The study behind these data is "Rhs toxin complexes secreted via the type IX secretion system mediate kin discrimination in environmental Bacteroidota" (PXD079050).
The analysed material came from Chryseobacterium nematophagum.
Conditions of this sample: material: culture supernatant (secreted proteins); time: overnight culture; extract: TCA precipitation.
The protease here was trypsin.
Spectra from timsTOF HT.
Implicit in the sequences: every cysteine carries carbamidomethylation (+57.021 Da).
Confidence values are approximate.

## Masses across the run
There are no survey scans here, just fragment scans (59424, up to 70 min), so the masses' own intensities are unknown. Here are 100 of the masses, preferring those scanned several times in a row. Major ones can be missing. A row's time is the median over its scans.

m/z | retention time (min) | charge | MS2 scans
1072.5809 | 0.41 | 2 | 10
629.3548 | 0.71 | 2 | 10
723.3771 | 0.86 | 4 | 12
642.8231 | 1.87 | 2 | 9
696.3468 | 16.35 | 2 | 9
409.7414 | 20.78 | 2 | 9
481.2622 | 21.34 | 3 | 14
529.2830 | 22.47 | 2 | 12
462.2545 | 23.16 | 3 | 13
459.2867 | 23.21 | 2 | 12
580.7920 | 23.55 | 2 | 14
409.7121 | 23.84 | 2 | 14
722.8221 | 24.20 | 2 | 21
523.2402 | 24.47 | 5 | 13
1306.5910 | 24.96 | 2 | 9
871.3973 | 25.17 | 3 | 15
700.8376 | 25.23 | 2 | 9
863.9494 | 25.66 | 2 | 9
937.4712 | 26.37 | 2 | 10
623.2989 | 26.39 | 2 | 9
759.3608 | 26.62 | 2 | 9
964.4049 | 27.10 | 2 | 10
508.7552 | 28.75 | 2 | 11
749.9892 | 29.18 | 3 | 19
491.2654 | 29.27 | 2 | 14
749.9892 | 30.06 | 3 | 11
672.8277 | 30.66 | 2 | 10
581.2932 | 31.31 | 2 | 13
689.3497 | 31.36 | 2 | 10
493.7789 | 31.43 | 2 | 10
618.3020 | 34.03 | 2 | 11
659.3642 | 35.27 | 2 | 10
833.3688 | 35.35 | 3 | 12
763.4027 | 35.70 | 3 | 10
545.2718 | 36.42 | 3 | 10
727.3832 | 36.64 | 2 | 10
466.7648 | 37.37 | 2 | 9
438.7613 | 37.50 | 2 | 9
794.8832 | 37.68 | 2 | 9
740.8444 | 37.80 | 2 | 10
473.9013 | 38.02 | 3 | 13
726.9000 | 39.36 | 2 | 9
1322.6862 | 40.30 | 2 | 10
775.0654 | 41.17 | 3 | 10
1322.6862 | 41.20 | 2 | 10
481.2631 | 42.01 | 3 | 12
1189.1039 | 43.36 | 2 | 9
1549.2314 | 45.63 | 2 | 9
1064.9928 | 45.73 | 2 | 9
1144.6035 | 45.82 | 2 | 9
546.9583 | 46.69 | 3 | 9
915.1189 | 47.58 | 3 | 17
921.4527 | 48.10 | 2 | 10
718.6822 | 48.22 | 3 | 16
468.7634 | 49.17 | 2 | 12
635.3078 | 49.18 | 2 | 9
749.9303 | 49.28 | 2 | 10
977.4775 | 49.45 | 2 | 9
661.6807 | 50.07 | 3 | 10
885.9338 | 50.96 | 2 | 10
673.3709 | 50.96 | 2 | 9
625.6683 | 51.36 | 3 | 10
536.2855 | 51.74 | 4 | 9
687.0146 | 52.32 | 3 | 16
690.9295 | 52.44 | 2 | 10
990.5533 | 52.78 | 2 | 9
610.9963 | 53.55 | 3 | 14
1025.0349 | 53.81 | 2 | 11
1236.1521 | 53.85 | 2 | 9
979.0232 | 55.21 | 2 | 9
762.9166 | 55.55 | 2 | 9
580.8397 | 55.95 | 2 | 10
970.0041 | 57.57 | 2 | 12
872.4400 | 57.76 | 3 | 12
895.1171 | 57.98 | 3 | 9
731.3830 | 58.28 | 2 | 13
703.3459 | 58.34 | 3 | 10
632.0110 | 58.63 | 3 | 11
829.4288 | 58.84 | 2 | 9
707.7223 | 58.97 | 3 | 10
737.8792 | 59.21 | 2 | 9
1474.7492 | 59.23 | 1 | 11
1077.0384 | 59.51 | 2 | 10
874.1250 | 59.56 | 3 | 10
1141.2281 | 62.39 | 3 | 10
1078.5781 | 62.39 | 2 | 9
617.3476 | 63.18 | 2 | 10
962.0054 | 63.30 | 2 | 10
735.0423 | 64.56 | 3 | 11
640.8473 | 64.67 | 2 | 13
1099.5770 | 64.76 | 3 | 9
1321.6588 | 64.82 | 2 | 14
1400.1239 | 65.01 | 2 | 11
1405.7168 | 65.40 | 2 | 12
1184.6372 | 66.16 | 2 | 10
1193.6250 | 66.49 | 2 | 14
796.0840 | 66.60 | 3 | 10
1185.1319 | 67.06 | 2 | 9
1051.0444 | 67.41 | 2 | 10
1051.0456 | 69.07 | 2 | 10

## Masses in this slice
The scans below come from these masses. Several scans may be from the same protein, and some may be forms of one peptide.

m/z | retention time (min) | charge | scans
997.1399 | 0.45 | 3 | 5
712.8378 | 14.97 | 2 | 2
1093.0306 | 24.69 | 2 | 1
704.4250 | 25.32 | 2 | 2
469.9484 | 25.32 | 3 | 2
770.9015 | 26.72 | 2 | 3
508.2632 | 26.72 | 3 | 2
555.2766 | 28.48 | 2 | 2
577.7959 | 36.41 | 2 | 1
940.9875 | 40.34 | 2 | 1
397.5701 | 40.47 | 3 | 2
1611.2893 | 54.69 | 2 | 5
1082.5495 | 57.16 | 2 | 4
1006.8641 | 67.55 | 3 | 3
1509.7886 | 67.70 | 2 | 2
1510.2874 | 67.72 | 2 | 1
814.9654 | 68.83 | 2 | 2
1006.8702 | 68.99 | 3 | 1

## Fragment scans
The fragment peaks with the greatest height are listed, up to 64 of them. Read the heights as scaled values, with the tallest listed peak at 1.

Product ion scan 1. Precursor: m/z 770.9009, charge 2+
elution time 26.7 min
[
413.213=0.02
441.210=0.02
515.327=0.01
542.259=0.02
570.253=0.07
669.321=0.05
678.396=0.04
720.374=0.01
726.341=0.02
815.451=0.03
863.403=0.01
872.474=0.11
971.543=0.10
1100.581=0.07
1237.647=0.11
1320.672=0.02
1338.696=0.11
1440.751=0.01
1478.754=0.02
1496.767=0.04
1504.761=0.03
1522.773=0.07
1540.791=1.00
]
Best hit: TTTHEVGHYLNLR
Conf.: 0.99
Protein: Zinc metalloprotease (D1632_04510, A0A3M7LD45)
Annotation: {"a4": 413.213, "b4": 441.210, "y4": 515.327, "a5": 542.259, "b5": 570.253, "b6": 669.321, "y5": 678.396, "y12 2+": 720.374, "b7": 726.341, "y6": 815.451, "b8": 863.403, "y7": 872.474, "y8": 971.543, "y9": 1100.581, "y10": 1237.647, "y11-H2O": 1320.672, "y11": 1338.696, "precursor": 1540.791}

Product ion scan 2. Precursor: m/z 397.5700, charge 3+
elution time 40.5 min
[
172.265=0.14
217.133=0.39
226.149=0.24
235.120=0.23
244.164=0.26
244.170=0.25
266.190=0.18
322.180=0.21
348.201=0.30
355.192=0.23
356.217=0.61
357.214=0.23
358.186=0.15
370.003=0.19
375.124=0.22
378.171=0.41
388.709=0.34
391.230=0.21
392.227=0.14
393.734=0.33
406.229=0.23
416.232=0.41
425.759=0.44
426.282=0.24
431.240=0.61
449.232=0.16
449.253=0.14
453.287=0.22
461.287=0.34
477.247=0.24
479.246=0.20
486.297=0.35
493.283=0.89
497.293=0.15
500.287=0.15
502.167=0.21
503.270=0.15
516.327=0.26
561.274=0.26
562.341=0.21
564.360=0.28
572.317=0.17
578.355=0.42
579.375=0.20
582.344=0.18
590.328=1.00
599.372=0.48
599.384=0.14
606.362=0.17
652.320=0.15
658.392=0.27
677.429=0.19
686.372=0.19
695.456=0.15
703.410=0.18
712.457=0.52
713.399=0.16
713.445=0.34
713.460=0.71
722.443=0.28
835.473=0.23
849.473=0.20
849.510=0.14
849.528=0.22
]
Best hit: MIPHIIELPK
Conf.: 0.90
Protein: WxcM-like domain-containing protein (D1632_03550, A0A3M7LG28)
Annotation: {"a2": 217.133, "y2": 244.164, "b4": 479.246, "y4": 486.297, "y5-NH3": 582.344, "y5": 599.372, "y6": 712.457, "y7": 849.528}

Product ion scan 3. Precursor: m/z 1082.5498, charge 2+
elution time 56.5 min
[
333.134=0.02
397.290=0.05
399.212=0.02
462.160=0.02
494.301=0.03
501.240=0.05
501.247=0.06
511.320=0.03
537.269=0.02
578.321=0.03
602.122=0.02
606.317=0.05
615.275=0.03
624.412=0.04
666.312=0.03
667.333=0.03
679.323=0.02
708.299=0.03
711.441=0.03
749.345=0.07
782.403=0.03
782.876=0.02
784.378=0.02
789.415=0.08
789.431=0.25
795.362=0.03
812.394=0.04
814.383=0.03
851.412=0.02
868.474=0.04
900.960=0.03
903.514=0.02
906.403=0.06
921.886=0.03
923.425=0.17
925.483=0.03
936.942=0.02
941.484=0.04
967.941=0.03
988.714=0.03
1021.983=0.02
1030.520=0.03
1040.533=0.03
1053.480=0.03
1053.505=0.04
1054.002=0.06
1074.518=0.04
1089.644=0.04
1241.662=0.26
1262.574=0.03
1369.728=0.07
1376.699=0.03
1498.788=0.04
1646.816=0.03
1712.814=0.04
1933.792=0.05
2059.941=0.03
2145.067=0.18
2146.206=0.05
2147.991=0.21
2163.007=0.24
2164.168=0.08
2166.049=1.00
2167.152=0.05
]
Best hit: GNLSFFEQPNQLPFQIER
Conf.: 0.90
Protein: WxcM-like domain-containing protein (D1632_03550, A0A3M7LG28)
Annotation: {"b5-H2O": 501.247, "b6": 666.312, "y6": 789.431, "b7": 795.362, "b8-NH3": 906.403, "b8": 923.425, "y10": 1241.662, "b11": 1262.574, "y11": 1369.728, "y12": 1498.788}

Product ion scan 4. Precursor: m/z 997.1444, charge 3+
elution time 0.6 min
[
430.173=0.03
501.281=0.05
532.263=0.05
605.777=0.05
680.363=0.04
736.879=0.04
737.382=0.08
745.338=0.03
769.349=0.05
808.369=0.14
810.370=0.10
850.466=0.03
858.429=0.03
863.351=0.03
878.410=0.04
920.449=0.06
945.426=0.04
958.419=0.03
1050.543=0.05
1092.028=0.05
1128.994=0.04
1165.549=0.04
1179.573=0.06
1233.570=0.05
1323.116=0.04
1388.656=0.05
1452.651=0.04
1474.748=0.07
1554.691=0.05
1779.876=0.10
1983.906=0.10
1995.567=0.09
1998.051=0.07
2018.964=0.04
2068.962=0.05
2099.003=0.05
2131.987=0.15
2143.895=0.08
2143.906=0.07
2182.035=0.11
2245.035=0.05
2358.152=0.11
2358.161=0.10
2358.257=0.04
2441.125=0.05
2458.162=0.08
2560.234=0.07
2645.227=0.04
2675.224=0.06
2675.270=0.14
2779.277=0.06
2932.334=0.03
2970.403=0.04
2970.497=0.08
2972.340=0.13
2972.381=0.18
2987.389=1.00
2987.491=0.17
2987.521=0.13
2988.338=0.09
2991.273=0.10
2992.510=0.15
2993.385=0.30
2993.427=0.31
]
Best hit: WQDMALLPHSSADTLLCEIFEWNGR
Conf.: 0.90
Protein: Uncharacterized protein (D1632_06795, A0A3M7LDS0)
Annotation: {"b3": 430.173, "y4": 532.263, "y9 2+": 605.777, "b6": 745.338, "y6": 808.369, "b7": 858.429, "b10": 1179.573, "b13": 1452.651, "b16": 1779.876, "b18": 2068.962, "y18": 2131.987, "b19": 2182.035, "y19": 2245.035, "y20": 2358.152, "b21-NH3": 2441.125, "b21": 2458.162, "y22": 2560.234, "y23": 2675.270}

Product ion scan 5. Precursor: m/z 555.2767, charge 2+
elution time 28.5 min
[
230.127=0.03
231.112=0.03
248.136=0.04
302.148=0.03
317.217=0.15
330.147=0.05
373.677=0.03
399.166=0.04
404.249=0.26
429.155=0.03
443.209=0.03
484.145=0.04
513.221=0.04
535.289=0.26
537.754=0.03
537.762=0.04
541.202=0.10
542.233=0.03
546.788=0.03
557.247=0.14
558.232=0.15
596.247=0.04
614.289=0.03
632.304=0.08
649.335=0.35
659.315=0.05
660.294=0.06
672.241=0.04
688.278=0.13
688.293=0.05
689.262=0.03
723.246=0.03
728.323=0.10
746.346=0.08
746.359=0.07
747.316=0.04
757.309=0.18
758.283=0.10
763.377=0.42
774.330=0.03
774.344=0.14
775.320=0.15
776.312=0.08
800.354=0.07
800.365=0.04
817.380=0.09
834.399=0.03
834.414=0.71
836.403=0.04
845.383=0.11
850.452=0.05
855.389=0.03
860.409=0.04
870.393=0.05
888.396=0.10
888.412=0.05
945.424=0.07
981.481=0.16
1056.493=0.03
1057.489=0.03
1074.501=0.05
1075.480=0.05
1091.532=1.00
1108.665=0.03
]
Best hit: QFANNMSLGK
Conf.: 0.99
Protein: Zinc metalloprotease (D1632_04510, A0A3M7LD45)
Annotation: {"a2": 248.136, "y3": 317.217, "b3-NH3": 330.147, "y7-NH3 2+": 373.677, "y4": 404.249, "b4-H2O": 443.209, "y5": 535.289, "b5-H2O": 557.247, "b5-NH3": 558.232, "y6-NH3": 632.304, "y6": 649.335, "b6-H2O": 688.293, "b6-NH3": 689.262, "y7-NH3": 746.346, "y7": 763.377, "b7-H2O": 775.320, "b7-NH3": 776.312, "y8-NH3": 817.380, "y8": 834.414, "b8-H2O": 888.396, "b9-H2O": 945.424, "y9": 981.481}

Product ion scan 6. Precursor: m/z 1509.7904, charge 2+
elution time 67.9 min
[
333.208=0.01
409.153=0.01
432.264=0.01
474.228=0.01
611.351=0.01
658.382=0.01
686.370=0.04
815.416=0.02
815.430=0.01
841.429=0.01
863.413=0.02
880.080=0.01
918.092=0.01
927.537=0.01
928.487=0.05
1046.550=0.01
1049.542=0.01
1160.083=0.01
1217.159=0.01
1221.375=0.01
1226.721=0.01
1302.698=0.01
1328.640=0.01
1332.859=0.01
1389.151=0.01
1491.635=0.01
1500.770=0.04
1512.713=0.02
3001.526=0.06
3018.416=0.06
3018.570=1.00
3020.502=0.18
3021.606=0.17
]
Best hit: VLSDGTIEIPVVVNIIYNSETGDISNTR
Conf.: 0.60
Protein: Zinc metalloprotease (D1632_04510, A0A3M7LD45), if the peptide is right
Annotation: {"b7": 686.370, "b8": 815.416, "y8": 863.413, "b9": 928.487, "y24 2+": 1302.698, "precursor-H2O 2+": 1500.770, "precursor": 3018.570}

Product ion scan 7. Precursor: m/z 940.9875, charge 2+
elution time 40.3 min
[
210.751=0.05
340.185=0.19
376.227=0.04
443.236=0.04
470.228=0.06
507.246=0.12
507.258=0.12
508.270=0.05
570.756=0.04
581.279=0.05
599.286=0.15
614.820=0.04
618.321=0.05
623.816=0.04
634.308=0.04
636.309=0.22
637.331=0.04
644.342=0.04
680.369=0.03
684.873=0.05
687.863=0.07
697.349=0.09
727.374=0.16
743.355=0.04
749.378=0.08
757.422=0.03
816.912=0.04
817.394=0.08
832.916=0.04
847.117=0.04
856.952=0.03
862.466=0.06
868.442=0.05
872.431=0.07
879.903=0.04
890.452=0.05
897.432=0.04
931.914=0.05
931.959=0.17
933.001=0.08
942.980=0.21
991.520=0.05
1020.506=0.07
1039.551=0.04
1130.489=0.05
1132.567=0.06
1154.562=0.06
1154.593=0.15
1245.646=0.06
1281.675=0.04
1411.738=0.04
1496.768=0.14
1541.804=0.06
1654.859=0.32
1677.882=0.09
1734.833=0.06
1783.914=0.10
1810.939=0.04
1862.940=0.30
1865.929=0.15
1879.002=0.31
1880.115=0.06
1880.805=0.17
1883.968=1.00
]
Best hit: PELMQKYELLEMQTK
Conf.: 0.99
Protein: Zinc metalloprotease (D1632_04510, A0A3M7LD45)
Annotation: {"b3": 340.185, "y4": 507.258, "b5-H2O": 581.279, "b5": 599.286, "b10-NH3 2+": 614.820, "y5": 636.309, "b11 2+": 687.863, "y11-NH3 2+": 697.349, "b6": 727.374, "y6": 749.378, "b13 2+": 817.394, "y7": 862.466, "b7-H2O": 872.431, "b7": 890.452, "precursor-H2O 2+": 931.959, "y8": 991.520, "b9": 1132.567, "y9": 1154.562, "b10": 1245.646, "y13": 1654.859, "b14": 1734.833, "y14": 1783.914}

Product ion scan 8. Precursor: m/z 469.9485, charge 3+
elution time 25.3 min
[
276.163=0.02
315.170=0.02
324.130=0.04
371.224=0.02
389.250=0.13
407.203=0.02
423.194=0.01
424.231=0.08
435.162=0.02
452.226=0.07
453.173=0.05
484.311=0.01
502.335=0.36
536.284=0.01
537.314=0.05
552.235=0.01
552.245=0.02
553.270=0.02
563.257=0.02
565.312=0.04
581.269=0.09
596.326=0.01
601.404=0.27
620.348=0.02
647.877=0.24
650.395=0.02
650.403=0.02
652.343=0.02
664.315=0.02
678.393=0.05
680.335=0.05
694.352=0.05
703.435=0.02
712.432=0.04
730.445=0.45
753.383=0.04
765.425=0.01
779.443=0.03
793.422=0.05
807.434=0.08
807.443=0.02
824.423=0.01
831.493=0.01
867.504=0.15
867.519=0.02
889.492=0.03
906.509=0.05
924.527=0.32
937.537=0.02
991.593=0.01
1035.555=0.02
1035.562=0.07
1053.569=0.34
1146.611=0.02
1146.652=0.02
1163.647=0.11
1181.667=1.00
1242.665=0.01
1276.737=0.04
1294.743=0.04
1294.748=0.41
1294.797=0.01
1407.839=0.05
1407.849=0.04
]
Best hit: LLKEGHEVILTR
Conf.: 0.99
Protein: Response regulator (D1632_14230, A0A3M7LB39)
Annotation: {"y2": 276.163, "internal EGH": 324.130, "y3": 389.250, "internal KEGH": 452.226, "internal EGHE": 453.173, "b4": 484.311, "y4": 502.335, "y5": 601.404, "y11 2+": 647.877, "a6": 650.395, "b6": 678.393, "y6-H2O": 712.432, "y6": 730.445, "a7": 779.443, "b7": 807.434, "y7": 867.504, "b8": 906.509, "y8": 924.527, "y9-H2O": 1035.555, "y9": 1053.569, "y10-H2O": 1163.647, "y10": 1181.667, "y11-H2O": 1276.737, "y11": 1294.748, "precursor": 1407.839}

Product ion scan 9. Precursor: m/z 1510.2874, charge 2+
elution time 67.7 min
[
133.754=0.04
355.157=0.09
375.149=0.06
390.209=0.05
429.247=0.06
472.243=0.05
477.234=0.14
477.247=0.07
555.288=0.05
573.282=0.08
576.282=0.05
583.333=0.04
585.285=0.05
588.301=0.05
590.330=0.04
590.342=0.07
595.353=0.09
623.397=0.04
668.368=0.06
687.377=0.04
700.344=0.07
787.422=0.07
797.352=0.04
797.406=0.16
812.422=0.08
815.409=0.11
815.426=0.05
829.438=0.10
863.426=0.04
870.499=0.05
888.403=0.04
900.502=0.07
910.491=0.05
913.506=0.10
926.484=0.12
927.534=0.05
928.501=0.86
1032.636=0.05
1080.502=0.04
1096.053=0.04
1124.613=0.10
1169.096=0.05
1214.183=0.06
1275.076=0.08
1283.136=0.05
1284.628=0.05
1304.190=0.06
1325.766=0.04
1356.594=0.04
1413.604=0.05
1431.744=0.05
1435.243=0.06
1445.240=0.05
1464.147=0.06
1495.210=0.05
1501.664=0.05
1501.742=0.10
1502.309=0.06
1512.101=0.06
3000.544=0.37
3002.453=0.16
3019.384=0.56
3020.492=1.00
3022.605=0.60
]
Best hit: VLSDGTIEIPVVVNIIYNSETGDISNTR at M+1
Conf.: 0.55
Runners-up: VLSDGTIEIPVVVN[+0.9840]IIYNSETGDISNTR - 0.30
Protein: Zinc metalloprotease (D1632_04510, A0A3M7LD45)
Annotation for the leading candidate: {"internal SETG": 375.149, "y3": 390.209, "b5": 472.243, "y4": 477.247, "b6-H2O": 555.288, "b6": 573.282, "y5": 590.330, "b7-H2O": 668.368, "a8": 787.422, "b8-H2O": 797.406, "b8": 815.409, "y8": 863.426, "a9": 900.502, "b9-H2O": 910.491, "b9": 928.501, "b11": 1124.613, "y12": 1356.594}

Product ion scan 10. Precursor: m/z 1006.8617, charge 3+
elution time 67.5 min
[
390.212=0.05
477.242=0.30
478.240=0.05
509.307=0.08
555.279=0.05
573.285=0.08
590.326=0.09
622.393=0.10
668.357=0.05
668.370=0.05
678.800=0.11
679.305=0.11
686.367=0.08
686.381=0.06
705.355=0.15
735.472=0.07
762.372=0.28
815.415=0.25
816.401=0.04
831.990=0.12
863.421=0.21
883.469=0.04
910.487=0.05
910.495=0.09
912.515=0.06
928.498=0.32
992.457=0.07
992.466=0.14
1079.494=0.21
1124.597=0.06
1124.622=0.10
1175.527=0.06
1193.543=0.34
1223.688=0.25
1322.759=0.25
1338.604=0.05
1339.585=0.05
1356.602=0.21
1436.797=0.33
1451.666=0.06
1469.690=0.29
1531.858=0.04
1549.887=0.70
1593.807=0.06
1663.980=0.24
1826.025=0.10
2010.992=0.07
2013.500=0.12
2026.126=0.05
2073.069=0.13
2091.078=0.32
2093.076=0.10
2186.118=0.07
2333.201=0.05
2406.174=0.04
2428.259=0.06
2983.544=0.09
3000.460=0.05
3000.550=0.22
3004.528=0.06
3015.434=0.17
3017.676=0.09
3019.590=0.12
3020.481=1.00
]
Best hit: VLSDGTIEIPVVVNIIYNSETGDISNTR
Conf.: 0.99
Protein: Zinc metalloprotease (D1632_04510, A0A3M7LD45)
Annotation: {"y3": 390.212, "y4": 477.242, "internal PVVVN": 509.307, "b6-H2O": 555.279, "b6": 573.285, "y5": 590.326, "internal PVVVNI": 622.393, "b7-H2O": 668.357, "y12 2+": 678.800, "y12 2+ isotope": 679.305, "b7": 686.367, "y6": 705.355, "y7": 762.372, "b8": 815.415, "y8": 863.421, "b9-H2O": 910.487, "b9": 928.498, "y9": 992.466, "y10": 1079.494, "b11": 1124.622, "y11-H2O": 1175.527, "y11": 1193.543, "b12": 1223.688, "b13": 1322.759, "y12-H2O": 1338.604, "y12-NH3": 1339.585, "y12": 1356.602, "b14": 1436.797, "y13-H2O": 1451.666, "y13": 1469.690, "b15-H2O": 1531.858, "b15": 1549.887, "b17": 1826.025, "y19-H2O": 2073.069, "y19": 2091.078, "y21": 2333.201, "y22-H2O": 2428.259}

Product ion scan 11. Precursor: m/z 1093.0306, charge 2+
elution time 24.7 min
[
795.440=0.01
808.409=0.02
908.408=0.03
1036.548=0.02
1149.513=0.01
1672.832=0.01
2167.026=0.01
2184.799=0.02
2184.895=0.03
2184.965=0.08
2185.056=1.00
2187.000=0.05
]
Best hit: unassigned

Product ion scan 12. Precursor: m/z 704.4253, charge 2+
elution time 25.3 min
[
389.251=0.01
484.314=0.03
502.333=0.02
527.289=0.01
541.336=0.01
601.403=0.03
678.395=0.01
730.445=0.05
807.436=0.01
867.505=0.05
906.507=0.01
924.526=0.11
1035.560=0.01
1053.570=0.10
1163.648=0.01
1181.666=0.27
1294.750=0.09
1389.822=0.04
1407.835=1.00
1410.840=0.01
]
Same neutral mass as scan 8, at another charge and at about the same time. Shared peaks include that scan's y4, y5, y6, y7, y8, y9, y10 and y11.
Best hit: LLKEGHEVILTR
Conf.: 0.99
Protein: Response regulator (D1632_14230, A0A3M7LB39)
Annotation: {"y3": 389.251, "b4": 484.314, "y4": 502.333, "y9 2+": 527.289, "b5": 541.336, "y5": 601.403, "b6": 678.395, "y6": 730.445, "b7": 807.436, "y7": 867.505, "b8": 906.507, "y8": 924.526, "y9-H2O": 1035.560, "y9": 1053.570, "y10-H2O": 1163.648, "y10": 1181.666, "y11": 1294.750, "precursor": 1407.835}

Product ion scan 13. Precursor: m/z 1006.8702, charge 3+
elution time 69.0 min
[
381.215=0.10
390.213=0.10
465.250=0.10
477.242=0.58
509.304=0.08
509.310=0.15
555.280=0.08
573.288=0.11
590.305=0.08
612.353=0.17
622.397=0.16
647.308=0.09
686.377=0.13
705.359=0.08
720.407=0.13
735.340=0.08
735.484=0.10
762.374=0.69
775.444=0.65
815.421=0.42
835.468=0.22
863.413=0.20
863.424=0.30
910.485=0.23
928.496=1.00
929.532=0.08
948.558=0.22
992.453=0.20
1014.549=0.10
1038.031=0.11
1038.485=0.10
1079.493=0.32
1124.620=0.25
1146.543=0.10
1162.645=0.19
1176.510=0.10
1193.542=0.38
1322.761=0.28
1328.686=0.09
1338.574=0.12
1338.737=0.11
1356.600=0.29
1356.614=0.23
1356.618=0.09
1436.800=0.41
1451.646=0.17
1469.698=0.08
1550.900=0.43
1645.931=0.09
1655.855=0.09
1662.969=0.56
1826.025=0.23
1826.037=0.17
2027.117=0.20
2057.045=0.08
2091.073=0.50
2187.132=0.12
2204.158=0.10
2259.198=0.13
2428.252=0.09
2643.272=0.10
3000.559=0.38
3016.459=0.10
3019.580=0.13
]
Same precursor as scan 10. Shared peaks include that scan's y7, y8, y9, y10, y11, y12, y13 and y19.
Best hit: VLSDGTIEIPVVVNIIYNSETGDISNTR
Conf.: 0.99
Protein: Zinc metalloprotease (D1632_04510, A0A3M7LD45)
Annotation: {"y3": 390.213, "y4": 477.242, "internal PVVVN": 509.310, "b6-H2O": 555.280, "b6": 573.288, "internal PVVVNI": 622.397, "b7": 686.377, "y6": 705.359, "y13 2+": 735.340, "y7": 762.374, "b8": 815.421, "y8": 863.424, "b9-H2O": 910.485, "b9": 928.496, "y9": 992.453, "y10": 1079.493, "b11": 1124.620, "y11-NH3": 1176.510, "y11": 1193.542, "b13": 1322.761, "y12-H2O": 1338.574, "y12": 1356.600, "b14": 1436.800, "y13": 1469.698, "b16-NH3": 1645.931, "b16": 1662.969, "b17": 1826.037, "b19": 2027.117, "y19": 2091.073, "y20-NH3": 2187.132, "y20": 2204.158, "y22-H2O": 2428.252}

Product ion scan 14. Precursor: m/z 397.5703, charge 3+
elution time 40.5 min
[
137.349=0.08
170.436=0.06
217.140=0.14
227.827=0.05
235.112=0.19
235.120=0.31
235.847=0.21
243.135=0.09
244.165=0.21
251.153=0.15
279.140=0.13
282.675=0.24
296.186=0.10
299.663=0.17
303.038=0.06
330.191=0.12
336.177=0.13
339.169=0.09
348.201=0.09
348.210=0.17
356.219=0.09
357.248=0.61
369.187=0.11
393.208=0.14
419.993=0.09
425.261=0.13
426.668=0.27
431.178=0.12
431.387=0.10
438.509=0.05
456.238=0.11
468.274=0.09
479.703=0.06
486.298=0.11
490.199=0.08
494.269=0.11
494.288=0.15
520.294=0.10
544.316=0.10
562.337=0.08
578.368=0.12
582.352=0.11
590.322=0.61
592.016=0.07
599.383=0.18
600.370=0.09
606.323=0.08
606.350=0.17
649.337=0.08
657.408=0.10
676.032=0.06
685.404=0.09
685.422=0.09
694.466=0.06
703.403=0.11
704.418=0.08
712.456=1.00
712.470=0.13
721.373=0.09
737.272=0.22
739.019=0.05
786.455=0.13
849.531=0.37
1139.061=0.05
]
Same precursor as scan 2 and at about the same time. Recurring here: scan 2's y2, y4, y5, y6 and y7.
Best hit: MIPHIIELPK
Conf.: 0.99
Protein: WxcM-like domain-containing protein (D1632_03550, A0A3M7LG28)
Annotation: {"a2": 217.140, "y2": 244.165, "internal IPH": 348.201, "internal IIE": 356.219, "y3": 357.248, "y7 2+": 425.261, "y4-H2O": 468.274, "y4": 486.298, "y5-NH3": 582.352, "y5": 599.383, "y6": 712.456, "y7": 849.531}

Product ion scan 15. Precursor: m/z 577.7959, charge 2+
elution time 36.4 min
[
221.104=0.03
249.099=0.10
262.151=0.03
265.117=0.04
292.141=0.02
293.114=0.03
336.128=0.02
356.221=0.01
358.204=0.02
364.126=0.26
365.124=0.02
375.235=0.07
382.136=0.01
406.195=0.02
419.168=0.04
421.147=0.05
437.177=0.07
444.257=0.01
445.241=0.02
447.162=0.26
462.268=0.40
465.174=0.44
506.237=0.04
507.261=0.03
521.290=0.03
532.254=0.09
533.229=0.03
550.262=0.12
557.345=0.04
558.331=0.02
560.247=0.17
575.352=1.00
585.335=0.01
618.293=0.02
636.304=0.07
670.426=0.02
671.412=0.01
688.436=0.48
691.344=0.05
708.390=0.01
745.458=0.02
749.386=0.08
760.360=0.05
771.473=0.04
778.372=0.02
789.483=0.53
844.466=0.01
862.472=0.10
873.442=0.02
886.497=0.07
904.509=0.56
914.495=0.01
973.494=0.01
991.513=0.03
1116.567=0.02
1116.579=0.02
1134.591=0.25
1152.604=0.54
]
Relative to scan 7, the neutral mass is about 726.38 Da lighter. The peaks in common include scan 7's y4, y5, y6, y7 and y8.
Best hit: YELLEMQTK
Conf.: 0.90
Protein: Zinc metalloprotease (D1632_04510, A0A3M7LD45)
Annotation: {"a2": 265.117, "b2": 293.114, "b3": 406.195, "y4": 507.261, "y5-H2O": 618.293, "y5": 636.304, "y6": 749.386, "y7-H2O": 844.466, "y7": 862.472, "y8": 991.513}

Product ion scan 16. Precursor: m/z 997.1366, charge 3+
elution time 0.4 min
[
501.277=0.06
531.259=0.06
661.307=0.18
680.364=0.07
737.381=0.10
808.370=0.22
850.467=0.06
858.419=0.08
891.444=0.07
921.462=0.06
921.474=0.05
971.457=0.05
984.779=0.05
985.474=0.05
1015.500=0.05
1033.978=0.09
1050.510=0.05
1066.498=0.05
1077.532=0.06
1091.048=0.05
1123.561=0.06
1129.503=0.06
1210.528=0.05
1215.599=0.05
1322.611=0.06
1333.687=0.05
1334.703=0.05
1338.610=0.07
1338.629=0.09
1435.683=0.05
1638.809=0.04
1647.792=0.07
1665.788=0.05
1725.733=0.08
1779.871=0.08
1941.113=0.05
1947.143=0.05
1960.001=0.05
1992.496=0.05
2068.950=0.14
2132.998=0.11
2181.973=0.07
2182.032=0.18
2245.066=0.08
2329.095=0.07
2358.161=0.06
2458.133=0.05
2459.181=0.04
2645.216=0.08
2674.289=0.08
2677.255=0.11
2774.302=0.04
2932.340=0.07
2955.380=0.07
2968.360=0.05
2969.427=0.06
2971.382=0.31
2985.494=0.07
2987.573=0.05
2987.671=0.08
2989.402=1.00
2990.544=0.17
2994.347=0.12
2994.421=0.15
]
The same precursor as scan 4 and at about the same time. The peaks in common include that scan's b7, b16, b18, b19, b21, y6, y19 and y20.
Best hit: WQDMALLPHSSADTLLCEIFEWNGR
Conf.: 0.90
Protein: Uncharacterized protein (D1632_06795, A0A3M7LDS0)
Annotation: {"y5": 661.307, "y6": 808.370, "b7": 858.419, "y7": 921.462, "y8": 1050.510, "y18 2+": 1066.498, "y9": 1210.528, "b22 2+": 1322.611, "b16": 1779.871, "b18": 2068.950, "b19": 2182.032, "y19": 2245.066, "b20": 2329.095, "y20": 2358.161, "b21": 2458.133, "precursor": 2989.402}

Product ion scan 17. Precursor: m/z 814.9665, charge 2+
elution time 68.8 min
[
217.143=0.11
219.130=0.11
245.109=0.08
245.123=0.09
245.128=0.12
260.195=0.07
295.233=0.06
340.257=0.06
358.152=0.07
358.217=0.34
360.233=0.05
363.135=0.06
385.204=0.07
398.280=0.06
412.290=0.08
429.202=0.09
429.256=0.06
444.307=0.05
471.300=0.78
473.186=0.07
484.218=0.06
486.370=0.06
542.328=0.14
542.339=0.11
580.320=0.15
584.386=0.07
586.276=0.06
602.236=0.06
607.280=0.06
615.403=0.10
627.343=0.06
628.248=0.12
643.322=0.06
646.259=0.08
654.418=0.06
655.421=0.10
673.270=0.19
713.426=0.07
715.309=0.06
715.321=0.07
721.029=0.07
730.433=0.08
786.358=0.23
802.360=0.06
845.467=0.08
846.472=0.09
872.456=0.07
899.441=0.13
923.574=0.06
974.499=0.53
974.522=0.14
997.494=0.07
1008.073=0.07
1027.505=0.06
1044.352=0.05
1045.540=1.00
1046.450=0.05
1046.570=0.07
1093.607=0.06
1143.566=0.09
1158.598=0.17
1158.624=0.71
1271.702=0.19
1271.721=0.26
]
Best hit: MLILIAEDDELILK
Conf.: 0.99
Protein: Response regulator (D1632_14230, A0A3M7LB39)
Annotation: {"b2": 245.128, "y2": 260.195, "internal LIL": 340.257, "b3": 358.217, "b4": 471.300, "internal DDEL": 473.186, "y4": 486.370, "b5": 584.386, "y5": 615.403, "y11-H2O 2+": 627.343, "b6": 655.421, "y6": 730.433, "y7": 845.467, "y7 isotope": 846.472, "y8": 974.499, "y9": 1045.540, "b10": 1143.566, "y10": 1158.624, "y11": 1271.702}

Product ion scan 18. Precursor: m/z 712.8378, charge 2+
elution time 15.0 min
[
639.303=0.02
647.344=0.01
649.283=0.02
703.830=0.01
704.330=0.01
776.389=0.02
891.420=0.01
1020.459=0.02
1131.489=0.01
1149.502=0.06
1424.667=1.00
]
Best hit: DIDEFSAELETR
Conf.: 0.90
Protein: Uncharacterized protein (D1632_04590, A0A3M7LG14)
Annotation: {"y5": 647.344, "precursor-H2O 2+": 703.830, "precursor-NH3 2+": 704.330, "b9": 1020.459, "b10-H2O": 1131.489, "b10": 1149.502}

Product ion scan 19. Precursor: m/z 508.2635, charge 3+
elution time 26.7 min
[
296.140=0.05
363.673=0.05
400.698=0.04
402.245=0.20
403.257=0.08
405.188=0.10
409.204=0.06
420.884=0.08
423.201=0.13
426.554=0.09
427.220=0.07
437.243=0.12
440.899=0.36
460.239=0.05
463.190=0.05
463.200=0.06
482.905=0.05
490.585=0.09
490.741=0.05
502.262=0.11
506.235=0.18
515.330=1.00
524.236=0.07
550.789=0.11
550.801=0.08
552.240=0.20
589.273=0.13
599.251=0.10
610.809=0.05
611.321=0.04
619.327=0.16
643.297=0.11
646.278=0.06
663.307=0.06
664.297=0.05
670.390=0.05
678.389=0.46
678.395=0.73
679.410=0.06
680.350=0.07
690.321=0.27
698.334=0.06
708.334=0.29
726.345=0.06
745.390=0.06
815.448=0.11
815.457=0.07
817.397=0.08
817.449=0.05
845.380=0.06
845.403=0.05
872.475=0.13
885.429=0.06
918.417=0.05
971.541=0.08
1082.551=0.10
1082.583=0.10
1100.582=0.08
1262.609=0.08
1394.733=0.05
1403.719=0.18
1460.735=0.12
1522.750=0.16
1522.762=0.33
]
Best hit: TT[-18.0106]THEVGHYLNLR
Conf.: 0.30
Runners-up: TTT[-18.0106]HEVGHYLNLR - 0.30; T[-18.0106]TTHEVGHYLNLR - 0.30
Protein: Zinc metalloprotease (D1632_04510, A0A3M7LD45)
Annotation for the leading candidate: {"y3": 402.245, "b4-H2O": 405.188, "b4": 423.201, "precursor-H2O 3+": 502.262, "y4": 515.330, "y9 2+": 550.801, "b5": 552.240, "y10-NH3 2+": 610.809, "y10 2+": 619.327, "y5": 678.395, "b7-H2O": 690.321, "b7": 708.334, "y6": 815.448, "a8": 817.397, "b8": 845.380, "y7": 872.475, "y8": 971.541, "y9-H2O": 1082.583, "y9": 1100.582, "y12-H2O": 1403.719}

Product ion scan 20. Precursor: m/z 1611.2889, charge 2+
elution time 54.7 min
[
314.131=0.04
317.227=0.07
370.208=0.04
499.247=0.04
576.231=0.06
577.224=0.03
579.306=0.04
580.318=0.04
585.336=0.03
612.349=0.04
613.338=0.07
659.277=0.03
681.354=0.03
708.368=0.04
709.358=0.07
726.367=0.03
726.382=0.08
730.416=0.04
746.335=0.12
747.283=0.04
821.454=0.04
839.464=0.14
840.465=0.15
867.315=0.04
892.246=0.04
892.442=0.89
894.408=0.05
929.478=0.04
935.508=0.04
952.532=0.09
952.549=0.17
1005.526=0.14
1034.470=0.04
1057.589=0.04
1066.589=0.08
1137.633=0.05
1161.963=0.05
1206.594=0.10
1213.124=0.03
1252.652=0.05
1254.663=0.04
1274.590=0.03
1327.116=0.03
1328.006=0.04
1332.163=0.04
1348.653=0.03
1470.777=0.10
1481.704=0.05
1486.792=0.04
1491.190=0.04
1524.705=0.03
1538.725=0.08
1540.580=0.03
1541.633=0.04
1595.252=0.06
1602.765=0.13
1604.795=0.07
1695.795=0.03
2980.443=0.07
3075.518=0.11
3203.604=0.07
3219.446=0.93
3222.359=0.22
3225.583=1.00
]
Best hit: IEQQINILNADFAGTNSDASNIPSEFDAVK
Conf.: 0.90
Protein: Zinc metalloprotease (D1632_04510, A0A3M7LD45)
Annotation: {"internal QQI": 370.208, "b4": 499.247, "internal PSEFD": 576.231, "y5": 579.306, "y6": 708.368, "b6-NH3": 709.358, "b6": 726.382, "b7-H2O": 821.454, "b7": 839.464, "b7 isotope": 840.465, "y8": 892.442, "b8-NH3": 935.508, "b8": 952.549, "y9": 1005.526, "y20-NH3 2+": 1034.470, "b9": 1066.589, "b10": 1137.633, "y11": 1206.594, "b11": 1252.652, "b13": 1470.777, "y28-NH3 2+": 1481.704, "precursor-NH3 2+": 1602.765}

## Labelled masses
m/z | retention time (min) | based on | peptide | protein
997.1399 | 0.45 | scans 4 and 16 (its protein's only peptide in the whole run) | WQDMALLPHSSADTLLCEIFEWNGR | Uncharacterized protein (A0A3M7LDS0) (rests on one peptide)
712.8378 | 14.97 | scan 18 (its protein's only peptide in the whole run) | DIDEFSAELETR | Uncharacterized protein (A0A3M7LG14) (rests on one peptide)
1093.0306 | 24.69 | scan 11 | unlabelled | -
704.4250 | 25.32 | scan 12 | LLKEGHEVILTR | Response regulator (A0A3M7LB39)
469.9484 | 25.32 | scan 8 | LLKEGHEVILTR | Response regulator (A0A3M7LB39)
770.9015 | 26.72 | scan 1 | TTTHEVGHYLNLR | Zinc metalloprotease (A0A3M7LD45)
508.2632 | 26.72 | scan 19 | TT[-18.0106]THEVGHYLNLR (site uncertain) | Zinc metalloprotease (A0A3M7LD45)
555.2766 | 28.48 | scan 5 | QFANNMSLGK | Zinc metalloprotease (A0A3M7LD45)
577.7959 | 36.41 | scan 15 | YELLEMQTK | Zinc metalloprotease (A0A3M7LD45)
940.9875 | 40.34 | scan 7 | PELMQKYELLEMQTK | Zinc metalloprotease (A0A3M7LD45)
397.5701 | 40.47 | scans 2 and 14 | MIPHIIELPK | WxcM-like domain-containing protein (A0A3M7LG28)
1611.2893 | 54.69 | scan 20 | IEQQINILNADFAGTNSDASNIPSEFDAVK | Zinc metalloprotease (A0A3M7LD45)
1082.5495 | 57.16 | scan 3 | GNLSFFEQPNQLPFQIER | WxcM-like domain-containing protein (A0A3M7LG28)
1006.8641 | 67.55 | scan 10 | VLSDGTIEIPVVVNIIYNSETGDISNTR | Zinc metalloprotease (A0A3M7LD45)
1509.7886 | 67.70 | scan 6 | VLSDGTIEIPVVVNIIYNSETGDISNTR (uncertain) | Zinc metalloprotease (A0A3M7LD45), if the peptide is right
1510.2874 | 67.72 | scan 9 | VLSDGTIEIPVVVNIIYNSETGDISNTR at M+1 (uncertain) | Zinc metalloprotease (A0A3M7LD45)
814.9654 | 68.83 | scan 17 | MLILIAEDDELILK | Response regulator (A0A3M7LB39)
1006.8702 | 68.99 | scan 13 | VLSDGTIEIPVVVNIIYNSETGDISNTR | Zinc metalloprotease (A0A3M7LD45)

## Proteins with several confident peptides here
- Scans 1, 5, 7, 9, 10, 13, 15, 19 and 20: 6 peptides of Zinc metalloprotease (D1632_04510, A0A3M7LD45). These scans cover residues 58-140 and 236-248 of its 330 residues. Scan 6 may belong here too.
- Scans 2, 3 and 14: 2 peptides of WxcM-like domain-containing protein (D1632_03550, A0A3M7LG28). These scans cover residues 1-10 and 16-33 of its 133 residues.
- Scans 8, 12 and 17: 2 peptides of Response regulator (D1632_14230, A0A3M7LB39). These scans cover residues 1-14 and 20-31 of its 118 residues.